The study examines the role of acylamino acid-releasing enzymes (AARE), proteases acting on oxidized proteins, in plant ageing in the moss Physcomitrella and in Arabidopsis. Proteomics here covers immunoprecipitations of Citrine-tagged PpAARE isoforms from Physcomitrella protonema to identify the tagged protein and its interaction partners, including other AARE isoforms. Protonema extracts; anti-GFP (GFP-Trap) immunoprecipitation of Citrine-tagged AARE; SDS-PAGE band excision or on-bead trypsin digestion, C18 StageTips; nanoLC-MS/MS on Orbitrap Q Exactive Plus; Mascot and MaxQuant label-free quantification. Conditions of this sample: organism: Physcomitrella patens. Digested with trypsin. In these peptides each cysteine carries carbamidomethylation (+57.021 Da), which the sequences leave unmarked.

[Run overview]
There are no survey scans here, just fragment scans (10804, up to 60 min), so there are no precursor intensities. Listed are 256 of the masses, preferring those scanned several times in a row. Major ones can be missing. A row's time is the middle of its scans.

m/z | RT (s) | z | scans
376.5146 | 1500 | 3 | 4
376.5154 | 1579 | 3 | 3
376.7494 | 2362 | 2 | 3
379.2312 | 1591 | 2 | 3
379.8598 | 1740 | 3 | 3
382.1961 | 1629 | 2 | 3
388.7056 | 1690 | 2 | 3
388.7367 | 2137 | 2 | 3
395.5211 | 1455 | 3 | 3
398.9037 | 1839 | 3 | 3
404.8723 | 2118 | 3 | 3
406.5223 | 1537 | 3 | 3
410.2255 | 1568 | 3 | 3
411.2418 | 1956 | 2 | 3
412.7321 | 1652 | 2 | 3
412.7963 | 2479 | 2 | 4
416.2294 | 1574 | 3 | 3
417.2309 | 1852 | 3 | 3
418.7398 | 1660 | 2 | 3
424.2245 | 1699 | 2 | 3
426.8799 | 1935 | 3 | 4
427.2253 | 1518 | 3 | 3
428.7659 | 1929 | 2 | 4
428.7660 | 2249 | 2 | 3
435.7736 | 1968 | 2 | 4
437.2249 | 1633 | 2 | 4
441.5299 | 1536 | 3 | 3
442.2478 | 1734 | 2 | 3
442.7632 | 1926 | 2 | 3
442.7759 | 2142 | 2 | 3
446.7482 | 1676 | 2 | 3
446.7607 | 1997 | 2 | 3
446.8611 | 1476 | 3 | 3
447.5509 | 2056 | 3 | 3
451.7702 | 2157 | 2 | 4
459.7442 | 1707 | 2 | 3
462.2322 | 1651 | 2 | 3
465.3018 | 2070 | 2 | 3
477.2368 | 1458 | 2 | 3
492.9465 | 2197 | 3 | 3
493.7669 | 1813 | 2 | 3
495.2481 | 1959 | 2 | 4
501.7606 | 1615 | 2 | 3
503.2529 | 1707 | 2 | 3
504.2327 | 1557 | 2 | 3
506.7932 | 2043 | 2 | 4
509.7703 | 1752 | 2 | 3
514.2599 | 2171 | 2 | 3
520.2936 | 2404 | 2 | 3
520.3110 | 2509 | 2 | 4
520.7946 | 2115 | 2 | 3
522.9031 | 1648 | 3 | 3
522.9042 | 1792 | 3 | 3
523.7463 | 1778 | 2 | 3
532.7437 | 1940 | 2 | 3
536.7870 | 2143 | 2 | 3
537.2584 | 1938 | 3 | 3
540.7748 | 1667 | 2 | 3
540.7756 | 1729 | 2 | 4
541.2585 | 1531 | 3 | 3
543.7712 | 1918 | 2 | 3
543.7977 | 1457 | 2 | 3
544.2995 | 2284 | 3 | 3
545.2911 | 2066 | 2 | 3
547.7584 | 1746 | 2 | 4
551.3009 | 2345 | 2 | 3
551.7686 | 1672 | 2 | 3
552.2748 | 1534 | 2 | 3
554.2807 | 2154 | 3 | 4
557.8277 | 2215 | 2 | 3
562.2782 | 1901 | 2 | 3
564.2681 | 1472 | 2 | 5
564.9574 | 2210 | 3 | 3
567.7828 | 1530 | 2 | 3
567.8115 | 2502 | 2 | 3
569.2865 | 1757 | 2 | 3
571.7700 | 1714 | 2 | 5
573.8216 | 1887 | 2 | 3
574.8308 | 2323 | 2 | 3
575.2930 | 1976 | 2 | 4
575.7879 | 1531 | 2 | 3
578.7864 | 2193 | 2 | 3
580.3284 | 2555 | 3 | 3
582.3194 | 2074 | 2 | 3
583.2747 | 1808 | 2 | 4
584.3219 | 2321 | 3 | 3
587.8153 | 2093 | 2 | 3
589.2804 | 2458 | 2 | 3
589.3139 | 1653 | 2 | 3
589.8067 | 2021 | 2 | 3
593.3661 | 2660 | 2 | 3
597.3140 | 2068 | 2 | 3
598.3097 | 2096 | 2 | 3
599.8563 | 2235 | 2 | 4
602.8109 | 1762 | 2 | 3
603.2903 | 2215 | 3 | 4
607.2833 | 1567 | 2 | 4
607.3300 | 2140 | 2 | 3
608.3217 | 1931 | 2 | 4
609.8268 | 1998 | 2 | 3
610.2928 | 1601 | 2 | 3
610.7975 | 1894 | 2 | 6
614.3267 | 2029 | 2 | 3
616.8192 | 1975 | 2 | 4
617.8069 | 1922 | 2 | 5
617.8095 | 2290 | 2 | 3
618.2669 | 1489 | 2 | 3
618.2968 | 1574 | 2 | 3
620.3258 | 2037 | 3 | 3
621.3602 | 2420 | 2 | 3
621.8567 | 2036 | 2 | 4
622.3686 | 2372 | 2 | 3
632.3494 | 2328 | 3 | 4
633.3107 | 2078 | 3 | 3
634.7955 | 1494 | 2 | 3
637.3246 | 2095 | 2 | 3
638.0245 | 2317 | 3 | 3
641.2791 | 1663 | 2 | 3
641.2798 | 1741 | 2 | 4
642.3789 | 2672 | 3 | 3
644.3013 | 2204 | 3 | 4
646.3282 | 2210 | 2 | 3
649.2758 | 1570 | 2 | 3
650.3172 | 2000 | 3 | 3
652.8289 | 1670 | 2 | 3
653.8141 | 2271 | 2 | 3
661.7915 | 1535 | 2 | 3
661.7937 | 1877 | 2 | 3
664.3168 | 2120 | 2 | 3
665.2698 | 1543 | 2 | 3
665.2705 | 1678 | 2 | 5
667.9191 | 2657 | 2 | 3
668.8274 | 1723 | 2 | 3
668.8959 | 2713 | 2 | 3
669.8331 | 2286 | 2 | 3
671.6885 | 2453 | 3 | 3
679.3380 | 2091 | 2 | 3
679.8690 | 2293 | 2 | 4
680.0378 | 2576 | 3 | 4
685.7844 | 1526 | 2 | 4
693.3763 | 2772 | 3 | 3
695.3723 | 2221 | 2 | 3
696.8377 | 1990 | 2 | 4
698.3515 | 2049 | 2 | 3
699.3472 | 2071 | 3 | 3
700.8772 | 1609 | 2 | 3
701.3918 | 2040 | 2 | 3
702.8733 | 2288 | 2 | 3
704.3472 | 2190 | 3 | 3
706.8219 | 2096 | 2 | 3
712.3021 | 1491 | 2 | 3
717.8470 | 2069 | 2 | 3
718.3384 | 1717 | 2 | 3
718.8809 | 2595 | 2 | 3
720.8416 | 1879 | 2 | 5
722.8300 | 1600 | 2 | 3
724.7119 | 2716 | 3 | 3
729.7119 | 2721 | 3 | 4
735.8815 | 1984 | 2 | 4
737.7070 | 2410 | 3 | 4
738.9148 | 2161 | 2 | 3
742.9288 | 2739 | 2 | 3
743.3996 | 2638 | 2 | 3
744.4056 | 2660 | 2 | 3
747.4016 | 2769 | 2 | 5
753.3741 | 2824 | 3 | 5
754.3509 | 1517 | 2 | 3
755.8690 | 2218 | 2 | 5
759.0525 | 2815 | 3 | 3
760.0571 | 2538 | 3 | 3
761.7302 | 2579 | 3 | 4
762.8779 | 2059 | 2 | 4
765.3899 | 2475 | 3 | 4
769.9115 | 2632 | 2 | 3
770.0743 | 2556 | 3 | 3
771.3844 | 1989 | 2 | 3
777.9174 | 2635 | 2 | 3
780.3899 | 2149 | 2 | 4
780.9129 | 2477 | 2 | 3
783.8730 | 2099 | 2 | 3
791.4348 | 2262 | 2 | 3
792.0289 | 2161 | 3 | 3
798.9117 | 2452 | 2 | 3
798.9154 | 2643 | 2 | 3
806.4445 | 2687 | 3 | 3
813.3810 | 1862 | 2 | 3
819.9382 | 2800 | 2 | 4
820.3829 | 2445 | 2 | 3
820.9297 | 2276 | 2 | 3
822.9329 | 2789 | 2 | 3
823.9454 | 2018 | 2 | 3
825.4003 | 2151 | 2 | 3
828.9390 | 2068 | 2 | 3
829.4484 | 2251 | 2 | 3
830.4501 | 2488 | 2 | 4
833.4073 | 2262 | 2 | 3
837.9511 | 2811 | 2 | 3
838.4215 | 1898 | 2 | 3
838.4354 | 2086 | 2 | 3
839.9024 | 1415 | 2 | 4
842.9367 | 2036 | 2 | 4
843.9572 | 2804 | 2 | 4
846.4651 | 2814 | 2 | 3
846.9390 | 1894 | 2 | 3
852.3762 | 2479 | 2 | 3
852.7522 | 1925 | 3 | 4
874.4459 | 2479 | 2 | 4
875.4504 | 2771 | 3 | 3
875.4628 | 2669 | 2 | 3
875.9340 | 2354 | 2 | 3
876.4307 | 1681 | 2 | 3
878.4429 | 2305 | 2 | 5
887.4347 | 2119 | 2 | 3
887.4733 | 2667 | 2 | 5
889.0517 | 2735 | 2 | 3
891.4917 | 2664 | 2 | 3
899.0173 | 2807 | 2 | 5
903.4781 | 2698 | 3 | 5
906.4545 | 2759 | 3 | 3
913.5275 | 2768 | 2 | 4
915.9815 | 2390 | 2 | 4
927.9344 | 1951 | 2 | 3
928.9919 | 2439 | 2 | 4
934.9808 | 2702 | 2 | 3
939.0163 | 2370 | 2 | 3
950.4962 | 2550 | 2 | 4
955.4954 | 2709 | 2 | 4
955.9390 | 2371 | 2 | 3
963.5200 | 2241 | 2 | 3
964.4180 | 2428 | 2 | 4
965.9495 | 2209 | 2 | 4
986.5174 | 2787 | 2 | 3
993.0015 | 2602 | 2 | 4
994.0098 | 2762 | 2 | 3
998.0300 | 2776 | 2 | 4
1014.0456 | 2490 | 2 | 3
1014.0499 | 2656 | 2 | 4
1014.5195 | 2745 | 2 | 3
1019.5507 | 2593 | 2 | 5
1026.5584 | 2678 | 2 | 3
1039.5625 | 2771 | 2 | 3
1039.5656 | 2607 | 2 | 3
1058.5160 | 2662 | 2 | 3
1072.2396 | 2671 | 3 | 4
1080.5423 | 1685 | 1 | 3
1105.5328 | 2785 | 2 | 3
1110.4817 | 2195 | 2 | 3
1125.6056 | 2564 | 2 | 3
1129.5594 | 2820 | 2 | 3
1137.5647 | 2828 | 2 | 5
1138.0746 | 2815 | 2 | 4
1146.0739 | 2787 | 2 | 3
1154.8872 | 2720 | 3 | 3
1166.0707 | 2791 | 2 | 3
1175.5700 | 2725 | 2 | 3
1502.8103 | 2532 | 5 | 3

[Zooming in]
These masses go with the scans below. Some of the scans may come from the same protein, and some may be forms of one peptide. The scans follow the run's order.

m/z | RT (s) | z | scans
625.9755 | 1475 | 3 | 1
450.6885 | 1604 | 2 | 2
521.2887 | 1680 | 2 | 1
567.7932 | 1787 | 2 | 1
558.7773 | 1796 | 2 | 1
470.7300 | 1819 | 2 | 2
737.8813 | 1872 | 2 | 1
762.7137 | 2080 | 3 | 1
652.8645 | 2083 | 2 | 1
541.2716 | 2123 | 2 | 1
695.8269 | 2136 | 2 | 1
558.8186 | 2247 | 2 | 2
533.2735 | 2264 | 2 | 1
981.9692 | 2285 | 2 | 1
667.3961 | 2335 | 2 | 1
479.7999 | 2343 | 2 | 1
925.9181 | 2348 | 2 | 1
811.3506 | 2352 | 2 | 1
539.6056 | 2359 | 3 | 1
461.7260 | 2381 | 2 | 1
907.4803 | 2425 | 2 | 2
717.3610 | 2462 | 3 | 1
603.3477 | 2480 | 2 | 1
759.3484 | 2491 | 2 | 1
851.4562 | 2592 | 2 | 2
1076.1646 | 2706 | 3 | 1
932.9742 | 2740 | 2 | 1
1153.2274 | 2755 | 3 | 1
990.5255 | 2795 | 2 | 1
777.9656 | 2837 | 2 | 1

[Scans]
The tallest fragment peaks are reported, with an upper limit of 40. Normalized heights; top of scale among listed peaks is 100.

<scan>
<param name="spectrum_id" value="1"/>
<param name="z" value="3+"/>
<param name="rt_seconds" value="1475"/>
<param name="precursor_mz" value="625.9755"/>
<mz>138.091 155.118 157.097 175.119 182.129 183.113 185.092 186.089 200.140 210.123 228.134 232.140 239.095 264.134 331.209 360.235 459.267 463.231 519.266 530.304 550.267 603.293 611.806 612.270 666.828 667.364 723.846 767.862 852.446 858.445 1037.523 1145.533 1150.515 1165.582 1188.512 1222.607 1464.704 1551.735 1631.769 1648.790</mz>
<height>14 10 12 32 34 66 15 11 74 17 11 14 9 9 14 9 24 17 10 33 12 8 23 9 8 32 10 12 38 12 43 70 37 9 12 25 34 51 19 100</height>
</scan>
Fragment annotation: 1648.790 y17; 200.140 a2; 1551.735 y16; 1037.523 y10; 852.446 y8; 1464.704 y15; 530.304 y5; 667.364 y6; 175.119 y1; 1222.607 y12; 459.267 y4; 611.806 y12++; 1631.769 y17-NH3; 210.123 b2-H2O; 185.092 PS internal; 331.209 y3; 157.097 GV internal; 550.267 y17+++; 767.862 y16-NH3++; 186.089 GQ internal; 228.134 b2; 519.266 y10++; 1165.582 y11; 603.293 y12-NH3++
ID: QVPSGGQGQGQGQHAQGVR 99%
From: a variant or close relative of RRM domain-containing protein (LOC112276952, A0A7I4CMA8, Physcomitrium patens)

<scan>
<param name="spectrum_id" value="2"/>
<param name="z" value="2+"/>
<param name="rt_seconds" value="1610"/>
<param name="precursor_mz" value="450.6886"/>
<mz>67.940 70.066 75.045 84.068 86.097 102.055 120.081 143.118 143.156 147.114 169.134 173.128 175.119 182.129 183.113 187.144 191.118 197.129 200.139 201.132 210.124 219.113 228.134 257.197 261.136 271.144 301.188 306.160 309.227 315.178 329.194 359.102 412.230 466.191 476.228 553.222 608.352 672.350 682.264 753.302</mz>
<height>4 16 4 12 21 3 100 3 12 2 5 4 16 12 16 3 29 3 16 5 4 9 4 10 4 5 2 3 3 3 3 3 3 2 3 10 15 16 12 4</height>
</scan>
Fragment annotation: 120.081 imm F; 191.118 a2; 175.119 y1; 682.264 y5; 553.222 y4; 219.113 b2; 753.302 y6; 102.055 imm E; 306.160 y2; 466.191 y3
ID: FAESCMR 99%
From: malate dehydrogenase (LOC112294408, A0A2K1J2Y5, Physcomitrium patens)

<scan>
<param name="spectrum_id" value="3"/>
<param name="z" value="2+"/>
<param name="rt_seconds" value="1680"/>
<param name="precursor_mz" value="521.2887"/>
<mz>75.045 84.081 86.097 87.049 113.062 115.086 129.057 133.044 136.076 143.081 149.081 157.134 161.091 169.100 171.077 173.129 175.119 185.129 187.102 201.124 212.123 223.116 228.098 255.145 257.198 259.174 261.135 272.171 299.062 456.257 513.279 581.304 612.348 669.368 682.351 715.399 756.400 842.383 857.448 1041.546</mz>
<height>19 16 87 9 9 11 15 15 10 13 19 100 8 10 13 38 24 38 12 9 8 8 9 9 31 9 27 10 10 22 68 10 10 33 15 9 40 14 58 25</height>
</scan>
Fragment annotation: 157.134 a2; 86.097 imm L/I; 513.279 y5; 857.448 y9; 756.400 y8; 185.129 b2; 669.368 y7; 175.119 y1; 456.257 y4; 612.348 y6; 272.171 y2; 255.145 y2-NH3
ID: AITSGVGPSPR 99%
From: Uncharacterized protein (LOC112293790, A0A2K1J9T0, Physcomitrium patens)

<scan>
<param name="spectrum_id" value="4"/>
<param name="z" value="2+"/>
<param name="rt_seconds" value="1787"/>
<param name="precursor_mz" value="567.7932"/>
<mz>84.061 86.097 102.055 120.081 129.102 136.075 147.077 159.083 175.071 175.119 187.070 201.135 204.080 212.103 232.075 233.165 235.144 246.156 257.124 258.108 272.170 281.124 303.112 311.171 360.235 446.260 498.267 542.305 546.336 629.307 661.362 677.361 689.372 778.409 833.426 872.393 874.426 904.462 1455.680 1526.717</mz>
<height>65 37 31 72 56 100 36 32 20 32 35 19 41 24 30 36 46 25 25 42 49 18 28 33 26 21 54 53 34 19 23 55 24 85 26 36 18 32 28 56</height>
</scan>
Fragment annotation: 778.409 y8; 120.081 imm F; 129.102 y1-H2O; 677.361 y7; 258.108 b3; 187.070 b2; 102.055 a1; 212.103 GGP internal
ID: EGAVTGGPAFTK 90%
From: TPM domain-containing protein (LOC112288519, A0A2K1JVC8, Physcomitrium patens)

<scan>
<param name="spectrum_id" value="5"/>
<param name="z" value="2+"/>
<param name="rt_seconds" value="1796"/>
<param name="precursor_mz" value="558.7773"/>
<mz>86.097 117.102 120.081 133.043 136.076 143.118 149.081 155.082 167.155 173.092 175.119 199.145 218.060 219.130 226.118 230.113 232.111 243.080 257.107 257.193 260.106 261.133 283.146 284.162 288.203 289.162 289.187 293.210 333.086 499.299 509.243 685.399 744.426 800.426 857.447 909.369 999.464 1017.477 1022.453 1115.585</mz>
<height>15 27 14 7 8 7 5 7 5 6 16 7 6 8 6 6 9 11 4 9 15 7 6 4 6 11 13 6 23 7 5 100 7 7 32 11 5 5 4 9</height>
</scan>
Fragment annotation: 685.399 y6; 857.447 y8; 333.086 CGD internal; 175.119 y1; 260.106 b2; 86.097 imm L/I; 232.111 a2; 800.426 y7; 133.043 imm C(cam); 218.060 CG internal; 288.203 y2; 1017.477 y9; 999.464 y9-H2O; 509.243 y9++
ID: VCGDPNSVLR 99%
From: RRM domain-containing protein (LOC112276952, A0A7I4CMA8, Physcomitrium patens)

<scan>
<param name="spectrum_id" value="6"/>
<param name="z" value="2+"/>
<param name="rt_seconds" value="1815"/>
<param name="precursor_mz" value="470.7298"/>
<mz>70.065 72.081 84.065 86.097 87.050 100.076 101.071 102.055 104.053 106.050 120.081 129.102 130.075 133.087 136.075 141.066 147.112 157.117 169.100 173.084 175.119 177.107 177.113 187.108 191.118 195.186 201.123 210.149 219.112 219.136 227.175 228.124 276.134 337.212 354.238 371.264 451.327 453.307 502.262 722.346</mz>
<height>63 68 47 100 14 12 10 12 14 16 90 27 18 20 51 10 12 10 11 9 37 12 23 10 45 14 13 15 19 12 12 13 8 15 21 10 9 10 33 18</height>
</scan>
Fragment annotation: 120.081 imm F; 70.065 imm P; 136.075 imm Y; 191.118 a2; 175.119 y1; 502.262 y4; 219.112 b2; 722.346 y6; 102.055 imm E; 276.134 b3
ID: AFGYPTER 90%
From: Peptidase C14 caspase domain-containing protein (LOC112282172, A0A2K1L8T7, Physcomitrium patens)

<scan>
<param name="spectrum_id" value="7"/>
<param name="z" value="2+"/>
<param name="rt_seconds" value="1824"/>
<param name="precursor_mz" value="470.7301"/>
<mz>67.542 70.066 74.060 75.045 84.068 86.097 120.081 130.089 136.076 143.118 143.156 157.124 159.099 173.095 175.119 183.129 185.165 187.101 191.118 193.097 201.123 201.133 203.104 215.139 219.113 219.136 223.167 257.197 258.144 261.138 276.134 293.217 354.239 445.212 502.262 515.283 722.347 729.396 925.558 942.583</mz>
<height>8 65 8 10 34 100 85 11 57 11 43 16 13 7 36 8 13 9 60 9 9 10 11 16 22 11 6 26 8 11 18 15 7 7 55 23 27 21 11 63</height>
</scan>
The same precursor as scan 6 and at about the same time. The peaks in common include scan 6's b2, b3, y1, y4 and y6.
Fragment annotation: 120.081 imm F; 70.066 imm P; 191.118 a2; 136.076 imm Y; 502.262 y4; 175.119 y1; 722.347 y6; 219.113 b2; 276.134 b3; 74.060 imm T
ID: AFGYPTER 98%
From: Peptidase C14 caspase domain-containing protein (LOC112282172, A0A2K1L8T7, Physcomitrium patens)

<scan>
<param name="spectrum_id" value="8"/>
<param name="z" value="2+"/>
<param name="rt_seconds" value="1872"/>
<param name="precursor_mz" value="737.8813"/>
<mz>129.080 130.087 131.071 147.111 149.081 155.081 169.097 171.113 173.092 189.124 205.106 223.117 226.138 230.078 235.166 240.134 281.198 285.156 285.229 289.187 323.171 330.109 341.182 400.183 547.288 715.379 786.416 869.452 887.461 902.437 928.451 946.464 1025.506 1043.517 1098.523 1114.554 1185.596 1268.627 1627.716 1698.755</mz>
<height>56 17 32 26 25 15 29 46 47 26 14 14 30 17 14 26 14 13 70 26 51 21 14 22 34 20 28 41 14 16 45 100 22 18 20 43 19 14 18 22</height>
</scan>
Fragment annotation: 946.464 b9; 171.113 b2; 928.451 b9-H2O; 1114.554 b11; 547.288 PKYGT internal; 189.124 y2; 240.134 PAA internal; 400.183 b4; 1025.506 b10-H2O; 1185.596 b12; 1043.517 b10; 1268.627 b13-H2O; 341.182 DPK internal; 285.156 b3
ID: AVNDPKYGTPAATAV 99%
From: Uncharacterized protein (LOC112281375, A9SPV7, Physcomitrium patens)

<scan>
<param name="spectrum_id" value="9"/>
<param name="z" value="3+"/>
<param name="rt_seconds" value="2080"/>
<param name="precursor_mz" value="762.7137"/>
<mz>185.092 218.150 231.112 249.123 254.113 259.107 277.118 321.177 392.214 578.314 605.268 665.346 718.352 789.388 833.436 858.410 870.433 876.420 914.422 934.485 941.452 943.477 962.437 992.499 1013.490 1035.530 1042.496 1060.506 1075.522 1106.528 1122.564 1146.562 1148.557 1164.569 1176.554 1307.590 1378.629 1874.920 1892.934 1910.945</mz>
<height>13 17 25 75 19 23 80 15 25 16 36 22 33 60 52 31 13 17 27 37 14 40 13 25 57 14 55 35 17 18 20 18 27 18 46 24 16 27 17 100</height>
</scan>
Fragment annotation: 1910.945 y20; 277.118 b2; 249.123 a2; 833.436 y9; 934.485 y10; 605.268 PPSHAD internal; 718.352 b14-H2O++; 392.214 y4; 259.107 b2-H2O; 665.346 y7; 1122.564 y12; 1164.569 b11; 1146.562 b11-H2O; 1892.934 y20-H2O; 1075.522 b10-H2O; 578.314 y6; 321.177 y3; 1035.530 y11; 185.092 PS internal; 962.437 b9-H2O
ID: EFVPPSHADLASTTAPSSVASSK 90%
From: RRM domain-containing protein (LOC112276952, A0A7I4CMA8, Physcomitrium patens)

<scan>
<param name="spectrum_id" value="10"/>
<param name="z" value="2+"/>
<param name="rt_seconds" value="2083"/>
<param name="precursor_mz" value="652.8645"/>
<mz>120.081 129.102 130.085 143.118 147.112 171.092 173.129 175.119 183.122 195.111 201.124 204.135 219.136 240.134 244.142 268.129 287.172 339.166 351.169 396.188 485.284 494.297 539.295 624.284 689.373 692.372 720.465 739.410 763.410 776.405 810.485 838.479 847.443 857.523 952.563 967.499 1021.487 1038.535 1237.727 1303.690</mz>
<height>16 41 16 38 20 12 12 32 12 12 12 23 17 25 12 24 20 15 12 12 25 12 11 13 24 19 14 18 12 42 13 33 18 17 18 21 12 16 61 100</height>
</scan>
Fragment annotation: nothing assigned
ID: no peptide assigned

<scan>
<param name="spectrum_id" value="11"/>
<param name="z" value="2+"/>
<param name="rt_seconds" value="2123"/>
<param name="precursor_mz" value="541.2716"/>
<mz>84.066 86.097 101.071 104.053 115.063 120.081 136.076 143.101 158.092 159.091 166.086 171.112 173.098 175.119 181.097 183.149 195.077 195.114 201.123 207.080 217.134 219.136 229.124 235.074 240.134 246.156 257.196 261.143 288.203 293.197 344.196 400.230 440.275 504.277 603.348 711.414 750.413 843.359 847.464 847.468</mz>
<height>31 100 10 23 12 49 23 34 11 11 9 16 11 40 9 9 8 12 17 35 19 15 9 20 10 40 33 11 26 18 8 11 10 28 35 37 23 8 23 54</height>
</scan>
Fragment annotation: 86.097 imm L/I; 847.468 y7; 120.081 imm F; 175.119 y1; 603.348 y5; 207.080 a2; 504.277 y4; 288.203 y2; 750.413 y6; 104.053 imm M; 235.074 b2; 158.092 y1-NH3; 344.196 PFV internal
ID: M(+15.99)SPFVSELR 99%
From: malate dehydrogenase (LOC112294408, A0A2K1J2Y5, Physcomitrium patens)

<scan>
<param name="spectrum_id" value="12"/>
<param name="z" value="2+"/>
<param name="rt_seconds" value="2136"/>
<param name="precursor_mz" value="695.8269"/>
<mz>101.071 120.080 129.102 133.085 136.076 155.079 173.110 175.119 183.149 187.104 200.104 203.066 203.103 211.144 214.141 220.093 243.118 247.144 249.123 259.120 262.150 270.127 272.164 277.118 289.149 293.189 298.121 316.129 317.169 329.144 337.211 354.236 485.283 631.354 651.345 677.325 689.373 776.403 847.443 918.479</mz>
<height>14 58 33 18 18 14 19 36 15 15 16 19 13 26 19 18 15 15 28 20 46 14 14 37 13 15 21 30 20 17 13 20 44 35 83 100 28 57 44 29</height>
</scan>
Fragment annotation: 120.080 imm F; 277.118 b2; 249.123 a2; 203.066 y2-NH3; 220.093 y2; 101.071 imm Q
ID: FEEPLVQEAQNS 60%; or anything else 40%
From: Uncharacterized protein (LOC112283828, A0A2K1KH19, Physcomitrium patens), if the peptide is right

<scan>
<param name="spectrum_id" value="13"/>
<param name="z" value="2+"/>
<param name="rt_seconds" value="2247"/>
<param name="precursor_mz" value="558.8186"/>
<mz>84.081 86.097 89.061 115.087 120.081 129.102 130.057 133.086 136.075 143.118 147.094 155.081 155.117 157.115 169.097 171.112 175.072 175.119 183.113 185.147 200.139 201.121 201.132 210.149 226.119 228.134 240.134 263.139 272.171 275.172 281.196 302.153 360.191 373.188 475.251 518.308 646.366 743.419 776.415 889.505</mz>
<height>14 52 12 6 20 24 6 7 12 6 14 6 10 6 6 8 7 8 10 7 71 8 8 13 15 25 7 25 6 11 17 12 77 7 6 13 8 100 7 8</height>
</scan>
Fragment annotation: 200.139 a2; 86.097 imm L/I; 228.134 b2; 84.081 imm K-NH3; 275.172 y2; 889.505 y8; 776.415 y7; 475.251 y4
ID: NILSTIAEKQ 90%
From: protein disulfide-isomerase (LOC112281717, A0A2K1KP63, Physcomitrium patens)

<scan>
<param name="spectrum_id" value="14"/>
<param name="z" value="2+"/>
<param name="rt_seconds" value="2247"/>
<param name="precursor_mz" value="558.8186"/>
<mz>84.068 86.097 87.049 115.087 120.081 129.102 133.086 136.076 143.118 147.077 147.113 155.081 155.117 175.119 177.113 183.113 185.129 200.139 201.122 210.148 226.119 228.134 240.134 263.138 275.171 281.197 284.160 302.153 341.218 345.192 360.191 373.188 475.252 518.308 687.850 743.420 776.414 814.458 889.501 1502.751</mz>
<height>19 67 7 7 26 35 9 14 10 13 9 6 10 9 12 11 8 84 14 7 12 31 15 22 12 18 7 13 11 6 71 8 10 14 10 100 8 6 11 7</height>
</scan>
Same precursor as scan 13 and at about the same time. The peaks in common include scan 13's b2, y2, y4, y7 and y8.
Fragment annotation: 200.139 a2; 86.097 imm L/I; 228.134 b2; 147.077 y1; 275.171 y2; 889.501 y8; 341.218 b3; 475.252 y4; 776.414 y7; 345.192 y6++
ID: NILSTIAEKQ 99%
From: protein disulfide-isomerase (LOC112281717, A0A2K1KP63, Physcomitrium patens)

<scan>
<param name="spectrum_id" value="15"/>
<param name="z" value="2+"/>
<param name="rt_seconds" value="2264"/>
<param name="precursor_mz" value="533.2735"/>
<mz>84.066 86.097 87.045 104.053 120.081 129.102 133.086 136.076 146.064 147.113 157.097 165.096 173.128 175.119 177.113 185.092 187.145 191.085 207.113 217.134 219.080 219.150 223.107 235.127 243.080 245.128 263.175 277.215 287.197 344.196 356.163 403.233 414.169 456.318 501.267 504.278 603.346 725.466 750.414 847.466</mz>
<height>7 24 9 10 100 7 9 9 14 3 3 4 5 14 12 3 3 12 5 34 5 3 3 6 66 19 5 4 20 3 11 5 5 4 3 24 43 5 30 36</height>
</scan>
Relative to scan 11, this peptide measures about 16.00 Da lighter. The peaks in common include that scan's y1, y4, y5, y6 and y7. Shifted by that mass: scan 11's b2 to 219.080.
Fragment annotation: 120.081 imm F; 603.346 y5; 847.466 y7; 217.134 PF-CO internal; 750.414 y6; 86.097 imm L/I; 504.278 y4; 245.128 PF internal; 175.119 y1; 191.085 a2; 104.053 imm M; 219.080 b2; 185.092 SP internal; 344.196 PFV internal; 157.097 SP-CO internal
ID: MSPFVSELR 99%
From: malate dehydrogenase (LOC112294408, A0A2K1J2Y5, Physcomitrium patens)

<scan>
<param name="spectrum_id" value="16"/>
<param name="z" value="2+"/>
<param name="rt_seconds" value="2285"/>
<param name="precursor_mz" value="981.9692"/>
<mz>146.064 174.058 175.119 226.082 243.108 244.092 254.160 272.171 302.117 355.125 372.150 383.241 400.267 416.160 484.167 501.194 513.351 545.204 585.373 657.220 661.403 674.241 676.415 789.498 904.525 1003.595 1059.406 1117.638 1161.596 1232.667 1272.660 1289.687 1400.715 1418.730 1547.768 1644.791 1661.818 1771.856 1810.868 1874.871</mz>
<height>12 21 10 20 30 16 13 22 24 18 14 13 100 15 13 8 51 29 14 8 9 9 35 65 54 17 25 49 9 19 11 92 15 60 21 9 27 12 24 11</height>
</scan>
Fragment annotation: 400.267 y3; 1289.687 y11; 789.498 y6; 1418.730 y12; 904.525 y7; 513.351 y4; 1117.638 y9; 676.415 y5; 243.108 QN internal; 545.204 b4; 1661.818 y14; 1059.406 b9; 302.117 b2; 1547.768 y13; 174.058 b1; 226.082 NE-H2O internal; 1232.667 y10; 1003.595 y8; 244.092 NE internal; 1400.715 y12-H2O; 416.160 b3; 372.150 QNE internal; 383.241 y3-NH3; 254.160 PR internal; 1771.856 y15-H2O; 146.064 a1; 1272.660 y11-NH3; 1644.791 y14-NH3; 674.241 b5; 501.194 QNEE internal; 657.220 b5-NH3
ID: (+42.01)-MQNEEGDNVDLYIPRK 99%
From: 40S ribosomal protein S21 (LOC112278053, A9TSH2, Physcomitrium patens)

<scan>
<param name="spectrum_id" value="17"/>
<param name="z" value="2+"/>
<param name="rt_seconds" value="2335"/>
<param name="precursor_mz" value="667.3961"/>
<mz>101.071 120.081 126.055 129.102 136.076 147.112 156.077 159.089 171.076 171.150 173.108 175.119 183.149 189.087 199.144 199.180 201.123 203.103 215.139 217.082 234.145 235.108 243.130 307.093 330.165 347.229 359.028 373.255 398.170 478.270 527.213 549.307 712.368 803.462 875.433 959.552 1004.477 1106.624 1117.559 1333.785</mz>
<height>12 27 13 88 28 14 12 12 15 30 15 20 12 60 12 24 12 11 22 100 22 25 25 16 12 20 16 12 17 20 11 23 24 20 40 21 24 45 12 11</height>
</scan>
Fragment annotation: 1106.624 y10; 120.081 imm F; 959.552 y9; 175.119 y1; 803.462 y7; 373.255 y3; 1333.785 precursor
ID: KVFGVTTLDVVR 90%
From: malate dehydrogenase (LOC112294408, A0A2K1J2Y5, Physcomitrium patens)

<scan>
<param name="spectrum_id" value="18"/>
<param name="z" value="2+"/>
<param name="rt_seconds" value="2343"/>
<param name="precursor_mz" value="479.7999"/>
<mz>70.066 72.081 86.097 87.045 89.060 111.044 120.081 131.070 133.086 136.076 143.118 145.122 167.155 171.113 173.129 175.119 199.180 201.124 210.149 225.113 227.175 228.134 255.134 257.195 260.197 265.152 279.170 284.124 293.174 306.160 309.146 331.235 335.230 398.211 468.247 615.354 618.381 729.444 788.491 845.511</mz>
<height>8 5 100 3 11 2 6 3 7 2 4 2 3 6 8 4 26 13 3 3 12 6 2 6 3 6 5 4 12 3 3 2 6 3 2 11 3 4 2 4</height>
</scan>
Fragment annotation: 86.097 imm L/I; 199.180 LL-CO internal; 201.124 SL internal; 227.175 LL internal; 173.129 SL-CO internal; 171.113 b2; 228.134 b3; 143.118 a2; 845.511 y9; 618.381 y6; 260.197 y2; 788.491 y8
ID: IGGLASSLLK 99%
From: Peptidase C14 caspase domain-containing protein (LOC112282172, A0A2K1L8T7, Physcomitrium patens)

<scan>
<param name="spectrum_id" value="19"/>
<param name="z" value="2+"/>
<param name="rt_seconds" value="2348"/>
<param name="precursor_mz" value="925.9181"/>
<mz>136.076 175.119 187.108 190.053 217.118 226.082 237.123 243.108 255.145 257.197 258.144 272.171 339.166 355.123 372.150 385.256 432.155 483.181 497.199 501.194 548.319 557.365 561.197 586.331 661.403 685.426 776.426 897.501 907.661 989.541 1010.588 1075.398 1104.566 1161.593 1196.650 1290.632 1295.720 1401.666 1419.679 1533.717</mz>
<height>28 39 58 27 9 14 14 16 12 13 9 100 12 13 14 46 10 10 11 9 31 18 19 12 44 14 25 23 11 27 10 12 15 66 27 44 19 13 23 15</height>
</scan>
Fragment annotation: 272.171 y2; 1161.593 y10; 385.256 y3; 661.403 y5; 1290.632 y11; 175.119 y1; 548.319 y4; 136.076 imm Y; 190.053 b1; 989.541 y8; 776.426 y6; 1419.679 y12; 561.197 b4; 243.108 QN internal; 1533.717 y13; 1104.566 y9; 372.150 QNE internal; 1401.666 y12-H2O; 1075.398 b9; 255.145 y2-NH3; 497.199 b4-CH4SO; 432.155 b3; 501.194 QNEE internal
ID: (+42.01)-M(+15.99)QNEEGDNVDLYIPR 99%
From: 40S ribosomal protein S21 (LOC112278053, A9TSH2, Physcomitrium patens)

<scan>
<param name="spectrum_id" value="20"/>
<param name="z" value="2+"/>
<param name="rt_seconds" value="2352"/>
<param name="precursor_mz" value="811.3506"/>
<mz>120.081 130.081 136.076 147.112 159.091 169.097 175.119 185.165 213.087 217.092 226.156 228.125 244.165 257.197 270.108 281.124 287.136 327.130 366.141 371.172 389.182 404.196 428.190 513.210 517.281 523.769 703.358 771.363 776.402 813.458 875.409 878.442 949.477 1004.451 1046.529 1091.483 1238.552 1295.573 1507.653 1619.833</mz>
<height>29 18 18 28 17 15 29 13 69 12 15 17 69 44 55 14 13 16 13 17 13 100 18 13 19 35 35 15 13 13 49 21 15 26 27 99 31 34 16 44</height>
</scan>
Fragment annotation: 404.196 y3; 1091.483 y9; 244.165 y2; 213.087 PD internal; 270.108 GPD internal; 875.409 y7; 703.358 y5; 1295.573 y11; 1238.552 y10; 120.081 imm F; 147.112 y1; 1004.451 y8; 517.281 y4; 371.172 ICP internal; 159.091 imm W; 327.130 b4; 1507.653 y13; 226.156 y2-H2O; 366.141 b5-H2O; 513.210 b6-H2O
ID: GGPDGFSEGDWICPK 99%
From: RanBP2-type domain-containing protein (LOC112281427, A0A7I4DWI2, Physcomitrium patens)

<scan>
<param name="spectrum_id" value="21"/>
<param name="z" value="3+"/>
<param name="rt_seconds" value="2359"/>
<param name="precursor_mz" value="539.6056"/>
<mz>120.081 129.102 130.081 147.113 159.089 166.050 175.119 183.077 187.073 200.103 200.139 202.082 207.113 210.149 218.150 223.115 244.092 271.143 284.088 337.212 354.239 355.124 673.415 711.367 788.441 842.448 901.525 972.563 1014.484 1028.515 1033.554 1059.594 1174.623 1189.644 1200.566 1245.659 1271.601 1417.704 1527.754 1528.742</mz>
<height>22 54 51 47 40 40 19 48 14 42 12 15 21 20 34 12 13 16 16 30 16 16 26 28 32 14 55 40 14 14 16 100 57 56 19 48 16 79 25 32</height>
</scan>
Fragment annotation: 1059.594 y9; 1417.704 y13; 1174.623 y10; 901.525 y7; 129.102 y1-H2O; 183.077 b2-NH3; 1245.659 y11; 147.113 y1; 200.103 b2; 972.563 y8; 218.150 y2; 788.441 y6; 1528.742 y14-NH3; 337.212 y5++; 673.415 y5; 1527.754 y14-H2O; 355.124 b4-NH3; 187.073 DA internal; 244.092 GDA internal; 200.139 y2-H2O
ID: AQGDADSALDRLWAK 99%
From: 40S ribosomal protein S21 (LOC112278053, A9TSH2, Physcomitrium patens)

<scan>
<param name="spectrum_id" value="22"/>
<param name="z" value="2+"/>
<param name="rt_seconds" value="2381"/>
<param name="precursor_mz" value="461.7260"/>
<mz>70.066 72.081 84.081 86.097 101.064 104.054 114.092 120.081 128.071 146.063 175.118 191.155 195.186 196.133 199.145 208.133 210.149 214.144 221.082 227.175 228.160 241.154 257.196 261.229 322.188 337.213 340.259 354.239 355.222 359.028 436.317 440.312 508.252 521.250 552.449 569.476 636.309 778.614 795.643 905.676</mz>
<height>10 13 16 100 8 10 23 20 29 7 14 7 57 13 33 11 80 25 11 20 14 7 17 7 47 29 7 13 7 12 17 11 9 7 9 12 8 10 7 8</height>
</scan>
Fragment annotation: 86.097 imm L/I; 322.188 y2; 120.081 imm F; 175.118 y1; 104.054 imm M; 508.252 y4; 636.309 y5; 146.063 a1
ID: (+42.01)-MLQADFR 99%
From: RanBP2-type domain-containing protein (LOC112281427, A0A7I4DWI2, Physcomitrium patens)

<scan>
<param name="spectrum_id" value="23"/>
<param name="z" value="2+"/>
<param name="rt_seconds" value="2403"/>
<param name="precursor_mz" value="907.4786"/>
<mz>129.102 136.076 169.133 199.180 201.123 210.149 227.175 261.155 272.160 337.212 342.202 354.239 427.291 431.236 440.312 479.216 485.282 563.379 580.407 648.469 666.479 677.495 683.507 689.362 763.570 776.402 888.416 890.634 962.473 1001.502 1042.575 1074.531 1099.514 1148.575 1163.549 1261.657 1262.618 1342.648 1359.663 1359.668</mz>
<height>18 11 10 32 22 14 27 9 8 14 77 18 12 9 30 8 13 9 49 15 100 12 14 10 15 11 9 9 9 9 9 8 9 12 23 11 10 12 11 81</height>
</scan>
Fragment annotation: 1359.668 y12; 342.202 b3; 199.180 a2; 227.175 b2; 1163.549 y10; 129.102 y1-H2O; 1342.648 y12-NH3; 689.362 y6; 1262.618 y11; 261.155 y2; 962.473 y8
ID: LIDIPVSNCINSNINK 99%
From: Glucose-1-phosphate adenylyltransferase (LOC112285008, A9RD31, Physcomitrium patens)

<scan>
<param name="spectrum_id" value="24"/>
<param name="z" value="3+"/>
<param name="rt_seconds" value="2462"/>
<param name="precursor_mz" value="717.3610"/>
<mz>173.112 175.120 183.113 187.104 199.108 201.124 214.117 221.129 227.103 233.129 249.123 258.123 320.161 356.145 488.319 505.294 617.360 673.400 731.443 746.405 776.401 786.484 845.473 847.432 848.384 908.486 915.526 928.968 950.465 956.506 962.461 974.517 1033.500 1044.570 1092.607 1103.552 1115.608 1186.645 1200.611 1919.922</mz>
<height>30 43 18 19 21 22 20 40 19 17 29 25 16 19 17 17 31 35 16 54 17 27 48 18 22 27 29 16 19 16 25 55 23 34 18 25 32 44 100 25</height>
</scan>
Fragment annotation: 1200.611 y10; 974.517 y8; 746.405 y6; 845.473 y7; 175.120 y1; 617.360 y5; 1103.552 y9; 356.145 PEE internal; 950.465 b8; 488.319 y4; 956.506 y8-H2O
ID: TKPTVEFM(+15.99)PEEVEELTVR 90%
From: malate dehydrogenase (LOC112294408, A0A2K1J2Y5, Physcomitrium patens)
Looks chimeric with: AAADAADALMDLER, 2+, precursor 716.84. Ions: 214.117 b3; 776.401 y6; 847.432 y7; 962.461 y8; 1033.500 y9

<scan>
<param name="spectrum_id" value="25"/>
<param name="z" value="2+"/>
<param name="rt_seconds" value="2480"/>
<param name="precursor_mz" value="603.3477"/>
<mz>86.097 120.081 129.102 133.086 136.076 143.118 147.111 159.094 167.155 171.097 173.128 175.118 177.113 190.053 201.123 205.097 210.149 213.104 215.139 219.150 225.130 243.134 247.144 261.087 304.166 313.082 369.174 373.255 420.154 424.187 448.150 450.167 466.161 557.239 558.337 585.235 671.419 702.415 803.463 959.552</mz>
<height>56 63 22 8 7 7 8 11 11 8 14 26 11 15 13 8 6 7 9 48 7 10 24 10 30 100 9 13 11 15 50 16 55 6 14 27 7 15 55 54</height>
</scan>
Relative to scan 17, the neutral mass is about 128.10 Da lighter. The peaks in common include that scan's y1, y3, y7 and y9.
Fragment annotation: 120.081 imm F; 86.097 imm L/I; 803.463 y7; 959.552 y9; 219.150 a2; 304.166 b3; 175.118 y1; 247.144 b2; 702.415 y6; 173.128 VT-CO internal; 373.255 y3; 201.123 VT internal; 215.139 TL internal; 205.097 FG internal
ID: VFGVTTLDVVR 99%
From: malate dehydrogenase (LOC112294408, A0A2K1J2Y5, Physcomitrium patens)

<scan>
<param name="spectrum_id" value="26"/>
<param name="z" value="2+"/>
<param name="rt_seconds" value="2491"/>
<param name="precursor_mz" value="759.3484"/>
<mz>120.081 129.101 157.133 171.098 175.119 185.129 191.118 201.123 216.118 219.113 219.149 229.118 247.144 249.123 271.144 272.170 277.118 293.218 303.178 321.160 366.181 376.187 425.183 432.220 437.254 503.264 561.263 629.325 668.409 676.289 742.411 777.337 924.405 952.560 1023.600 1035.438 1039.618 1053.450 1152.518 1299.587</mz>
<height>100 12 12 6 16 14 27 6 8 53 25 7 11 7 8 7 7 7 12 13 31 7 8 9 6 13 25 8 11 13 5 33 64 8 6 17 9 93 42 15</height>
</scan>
Fragment annotation: 120.081 imm F; 1053.450 y9; 924.405 y8; 219.113 b2; 1152.518 y10; 777.337 y7; 366.181 b3; 191.118 a2; 561.263 y5; 219.149 FV-CO internal; 1035.438 y9-H2O; 175.119 y1; 1299.587 y11; 676.289 y6; 303.178 y3; 247.144 FV internal; 432.220 y4; 376.187 FVE internal; 249.123 FT internal; 229.118 VE internal; 277.118 EF internal; 201.123 VE-CO internal
ID: FAFVEFTDEEGAR 99%
From: RRM domain-containing protein (LOC112276952, A0A7I4CMA8, Physcomitrium patens)

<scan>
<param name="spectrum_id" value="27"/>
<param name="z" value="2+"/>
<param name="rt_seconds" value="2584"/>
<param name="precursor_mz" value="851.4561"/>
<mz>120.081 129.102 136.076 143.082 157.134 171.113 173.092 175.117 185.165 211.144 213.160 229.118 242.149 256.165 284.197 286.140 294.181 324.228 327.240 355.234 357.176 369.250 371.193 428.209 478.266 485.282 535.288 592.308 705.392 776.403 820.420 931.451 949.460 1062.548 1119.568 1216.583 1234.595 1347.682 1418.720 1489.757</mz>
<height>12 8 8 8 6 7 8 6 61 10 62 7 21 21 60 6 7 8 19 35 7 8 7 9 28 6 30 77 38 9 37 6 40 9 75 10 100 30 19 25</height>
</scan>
Fragment annotation: 1234.595 y12; 592.308 y6; 1119.568 y11; 213.160 b2; 185.165 a2; 284.197 b3; 949.460 y9; 705.392 y7; 820.420 y8; 355.234 b4; 535.288 y5; 1347.682 y13; 478.266 y4; 1489.757 y15; 256.165 AAI internal; 242.149 VAA internal; 327.240 a4; 1418.720 y14; 120.081 imm F; 1216.583 y12-H2O; 1062.548 y10; 143.082 AA internal; 129.102 y1-H2O; 171.113 VA internal; 294.181 y2; 229.118 ID internal; 357.176 AIDG internal; 371.193 AAID internal; 931.451 y9-H2O; 286.140 IDG internal
ID: LVAAIDGLEDIGGPSFK 99%
From: TPM domain-containing protein (LOC112288519, A0A2K1JVC8, Physcomitrium patens)

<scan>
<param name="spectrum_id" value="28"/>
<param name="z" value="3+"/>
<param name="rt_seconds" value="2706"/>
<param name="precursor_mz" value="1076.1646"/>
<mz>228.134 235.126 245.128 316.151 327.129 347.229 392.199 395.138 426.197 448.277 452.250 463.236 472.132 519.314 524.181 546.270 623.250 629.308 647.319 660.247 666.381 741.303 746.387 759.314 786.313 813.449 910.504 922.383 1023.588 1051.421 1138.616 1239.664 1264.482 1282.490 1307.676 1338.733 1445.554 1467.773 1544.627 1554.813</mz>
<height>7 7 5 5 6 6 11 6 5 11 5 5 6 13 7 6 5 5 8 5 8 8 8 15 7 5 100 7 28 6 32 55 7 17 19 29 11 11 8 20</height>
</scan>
Fragment annotation: 910.504 y8; 1239.664 y11; 1138.616 y10; 1338.733 y12; 1023.588 y9; 1554.813 y14; 1282.490 b12; 759.314 b8; 519.314 y5; 392.199 PFF internal; 1445.554 b13; 448.277 y4; 1467.773 y13; 741.303 b8-H2O; 666.381 y6; 1544.627 b14; 228.134 VQ internal; 922.383 b9; 1264.482 b12-H2O; 524.181 YECA internal; 347.229 y3; 1051.421 b10; 395.138 CAY internal; 660.247 b7; 813.449 y7; 316.151 SEV internal; 463.236 PFFA internal; 245.128 PF internal
ID: GLDGDSDVYECAYVQSEVTDLPFFATTVK 99%
From: malate dehydrogenase (LOC112294408, A0A2K1J2Y5, Physcomitrium patens)

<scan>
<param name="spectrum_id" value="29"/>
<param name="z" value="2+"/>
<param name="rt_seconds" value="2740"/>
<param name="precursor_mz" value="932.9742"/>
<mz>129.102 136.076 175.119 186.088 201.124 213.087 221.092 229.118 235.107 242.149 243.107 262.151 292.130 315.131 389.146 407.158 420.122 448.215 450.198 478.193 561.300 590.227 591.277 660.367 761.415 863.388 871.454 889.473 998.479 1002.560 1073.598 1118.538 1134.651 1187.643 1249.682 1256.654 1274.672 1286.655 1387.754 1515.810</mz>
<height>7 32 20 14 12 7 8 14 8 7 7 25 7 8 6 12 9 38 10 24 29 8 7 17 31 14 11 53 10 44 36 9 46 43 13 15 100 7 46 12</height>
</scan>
Fragment annotation: 1274.672 y12; 889.473 y8; 1387.754 y13; 1002.560 y9; 1187.643 y11; 448.215 y4; 1073.598 y10; 136.076 imm Y; 761.415 y7; 561.300 y5; 262.151 y2; 478.193 b5; 175.119 y1; 660.367 y6; 1256.654 y12-H2O; 863.388 b9; 186.088 NA internal; 1515.810 y15; 201.124 LS internal; 407.158 b4; 871.454 y8-H2O; 450.198 a5; 221.092 YG internal; 235.107 AY internal; 292.130 AYG internal; 242.149 IQ internal; 591.277 b6; 389.146 b4-H2O
ID: DAYGALSNAIQTVIGESR 99%
From: Peptidase C14 caspase domain-containing protein (LOC112282172, A0A2K1L8T7, Physcomitrium patens)

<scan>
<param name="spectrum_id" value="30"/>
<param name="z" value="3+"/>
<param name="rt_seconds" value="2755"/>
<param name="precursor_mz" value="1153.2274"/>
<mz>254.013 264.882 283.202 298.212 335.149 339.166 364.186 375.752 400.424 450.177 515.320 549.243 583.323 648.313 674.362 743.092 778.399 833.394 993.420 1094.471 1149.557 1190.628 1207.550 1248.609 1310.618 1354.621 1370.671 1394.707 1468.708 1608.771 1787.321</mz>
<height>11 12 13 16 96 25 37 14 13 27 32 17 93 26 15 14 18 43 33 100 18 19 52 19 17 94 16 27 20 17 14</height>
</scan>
Fragment annotation: 1094.471 y9; 335.149 y2; 1354.621 y11; 1207.550 y10; 833.394 y7; 364.186 b3; 993.420 y8; 450.177 y3; 648.313 y5; 1248.609 b11; 778.399 b7; 549.243 y4
ID: TVYVSDIDQQVTEEQLAALFITCGQVVDCR 90%
From: RRM domain-containing protein (LOC112276952, A0A7I4CMA8, Physcomitrium patens)

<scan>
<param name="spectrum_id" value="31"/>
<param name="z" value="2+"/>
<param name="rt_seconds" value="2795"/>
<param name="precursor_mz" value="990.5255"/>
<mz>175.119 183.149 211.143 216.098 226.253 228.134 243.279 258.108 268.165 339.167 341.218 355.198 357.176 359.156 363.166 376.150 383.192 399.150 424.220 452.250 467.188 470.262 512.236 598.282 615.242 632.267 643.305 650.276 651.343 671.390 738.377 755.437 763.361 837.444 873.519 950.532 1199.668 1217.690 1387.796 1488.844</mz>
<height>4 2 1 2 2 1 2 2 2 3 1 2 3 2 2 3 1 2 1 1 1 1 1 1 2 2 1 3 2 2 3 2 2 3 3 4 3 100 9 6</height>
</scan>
Fragment annotation: 1217.690 y11; 1387.796 y13; 1488.844 y14; 950.532 y8; 175.119 y1; 738.377 y6; 1199.668 y11-H2O; 837.444 y7; 650.276 b6; 268.165 GIP internal; 651.343 y5; 632.267 b6-H2O; 216.098 SQ internal; 363.166 b3; 183.149 IP-CO internal; 359.156 QET internal; 763.361 b7; 258.108 QE internal; 211.143 IP internal
ID: FSQETGIPGIIVSSFLER 99%
From: DNA-directed RNA polymerase I subunit rpa49 (LOC112285322, A0A2K1K8L5, Physcomitrium patens)

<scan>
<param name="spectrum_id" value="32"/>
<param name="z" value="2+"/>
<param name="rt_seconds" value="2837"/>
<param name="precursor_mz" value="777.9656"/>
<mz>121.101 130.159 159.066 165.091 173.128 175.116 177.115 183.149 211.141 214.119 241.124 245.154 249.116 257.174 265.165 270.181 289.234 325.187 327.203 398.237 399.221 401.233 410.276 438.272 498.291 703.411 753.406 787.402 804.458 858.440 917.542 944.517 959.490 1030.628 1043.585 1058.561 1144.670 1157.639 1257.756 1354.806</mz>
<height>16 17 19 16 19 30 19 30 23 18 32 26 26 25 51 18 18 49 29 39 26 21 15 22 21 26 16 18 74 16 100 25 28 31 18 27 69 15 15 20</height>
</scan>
Fragment annotation: 917.542 y8; 804.458 y7; 1144.670 y10; 325.187 PLN internal; 1030.628 y9; 175.116 y1; 703.411 y6; 438.272 LPLN internal; 1354.806 y12; 173.128 a2; 270.181 a3; 1257.756 y11
ID: SLPLNILTSILSQR 99%
From: Peptidase C14 caspase domain-containing protein (LOC112282172, A0A2K1L8T7, Physcomitrium patens)

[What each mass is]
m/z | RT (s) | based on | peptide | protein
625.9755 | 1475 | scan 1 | QVPSGGQGQGQGQHAQGVR | a variant or close relative of RRM domain-containing protein (A0A7I4CMA8)
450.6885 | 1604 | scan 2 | FAESCMR | malate dehydrogenase (A0A2K1J2Y5)
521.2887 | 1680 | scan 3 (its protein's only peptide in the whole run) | AITSGVGPSPR | Uncharacterized protein (A0A2K1J9T0) (rests on one peptide)
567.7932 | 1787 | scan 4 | EGAVTGGPAFTK | TPM domain-containing protein (A0A2K1JVC8)
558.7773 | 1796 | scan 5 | VCGDPNSVLR | RRM domain-containing protein (A0A7I4CMA8)
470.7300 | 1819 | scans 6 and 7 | AFGYPTER | Peptidase C14 caspase domain-containing protein (A0A2K1L8T7)
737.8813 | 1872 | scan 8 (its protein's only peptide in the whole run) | AVNDPKYGTPAATAV | Uncharacterized protein (A9SPV7) (rests on one peptide)
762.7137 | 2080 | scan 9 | EFVPPSHADLASTTAPSSVASSK | RRM domain-containing protein (A0A7I4CMA8)
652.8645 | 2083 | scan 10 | unlabelled | -
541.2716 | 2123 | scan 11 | M(+15.99)SPFVSELR | malate dehydrogenase (A0A2K1J2Y5)
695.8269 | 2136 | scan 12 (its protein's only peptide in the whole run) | FEEPLVQEAQNS (uncertain) | Uncharacterized protein (A0A2K1KH19), if the peptide is right (rests on one peptide)
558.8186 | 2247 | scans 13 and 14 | NILSTIAEKQ | protein disulfide-isomerase (A0A2K1KP63)
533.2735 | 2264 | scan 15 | MSPFVSELR | malate dehydrogenase (A0A2K1J2Y5)
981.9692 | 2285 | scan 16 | (+42.01)-MQNEEGDNVDLYIPRK | 40S ribosomal protein S21 (A9TSH2)
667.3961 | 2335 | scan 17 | KVFGVTTLDVVR | malate dehydrogenase (A0A2K1J2Y5)
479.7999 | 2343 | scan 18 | IGGLASSLLK | Peptidase C14 caspase domain-containing protein (A0A2K1L8T7)
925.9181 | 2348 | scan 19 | (+42.01)-M(+15.99)QNEEGDNVDLYIPR | 40S ribosomal protein S21 (A9TSH2)
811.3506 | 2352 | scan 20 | GGPDGFSEGDWICPK | RanBP2-type domain-containing protein (A0A7I4DWI2)
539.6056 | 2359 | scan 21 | AQGDADSALDRLWAK | 40S ribosomal protein S21 (A9TSH2)
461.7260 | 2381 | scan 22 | (+42.01)-MLQADFR | RanBP2-type domain-containing protein (A0A7I4DWI2)
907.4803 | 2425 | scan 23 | LIDIPVSNCINSNINK | Glucose-1-phosphate adenylyltransferase (A9RD31)
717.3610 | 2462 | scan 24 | TKPTVEFM(+15.99)PEEVEELTVR | malate dehydrogenase (A0A2K1J2Y5)
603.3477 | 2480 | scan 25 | VFGVTTLDVVR | malate dehydrogenase (A0A2K1J2Y5)
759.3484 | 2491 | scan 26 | FAFVEFTDEEGAR | RRM domain-containing protein (A0A7I4CMA8)
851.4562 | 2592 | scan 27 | LVAAIDGLEDIGGPSFK | TPM domain-containing protein (A0A2K1JVC8)
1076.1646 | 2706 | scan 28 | GLDGDSDVYECAYVQSEVTDLPFFATTVK | malate dehydrogenase (A0A2K1J2Y5)
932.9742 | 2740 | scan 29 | DAYGALSNAIQTVIGESR | Peptidase C14 caspase domain-containing protein (A0A2K1L8T7)
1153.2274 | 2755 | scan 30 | TVYVSDIDQQVTEEQLAALFITCGQVVDCR | RRM domain-containing protein (A0A7I4CMA8)
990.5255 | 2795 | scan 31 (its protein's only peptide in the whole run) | FSQETGIPGIIVSSFLER | DNA-directed RNA polymerase I subunit rpa49 (A0A2K1K8L5) (rests on one peptide)
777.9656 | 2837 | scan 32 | SLPLNILTSILSQR | Peptidase C14 caspase domain-containing protein (A0A2K1L8T7)

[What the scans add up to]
- Scans 1, 5, 9, 26 and 30: 5 peptides of RRM domain-containing protein (LOC112276952, A0A7I4CMA8, Physcomitrium patens) or of its close relatives.
- Scans 2, 11, 15, 17, 24, 25 and 28: 6 peptides of malate dehydrogenase (LOC112294408, A0A2K1J2Y5, Physcomitrium patens). These scans cover residues 121-129, 240-251, 287-304 and 333-368 of its 418 residues.
- Scans 4 and 27: 2 peptides of TPM domain-containing protein (LOC112288519, A0A2K1JVC8, Physcomitrium patens). These scans cover residues 191-202 and 237-253 of its 300 residues.
- Scans 6, 7, 18, 29 and 32: 4 peptides of Peptidase C14 caspase domain-containing protein (LOC112282172, A0A2K1L8T7, Physcomitrium patens). These scans cover residues 345-352, 542-555, 610-619 and 676-693 of its 737 residues.
- Scans 16, 19 and 21: 3 peptides of 40S ribosomal protein S21 (LOC112278053, A9TSH2, Physcomitrium patens). These scans cover residues 1-16 and 60-74 of its 81 residues.
- Scans 20 and 22: 2 peptides of RanBP2-type domain-containing protein (LOC112281427, A0A7I4DWI2, Physcomitrium patens). These scans cover residues 1-7 and 198-212 of its 360 residues.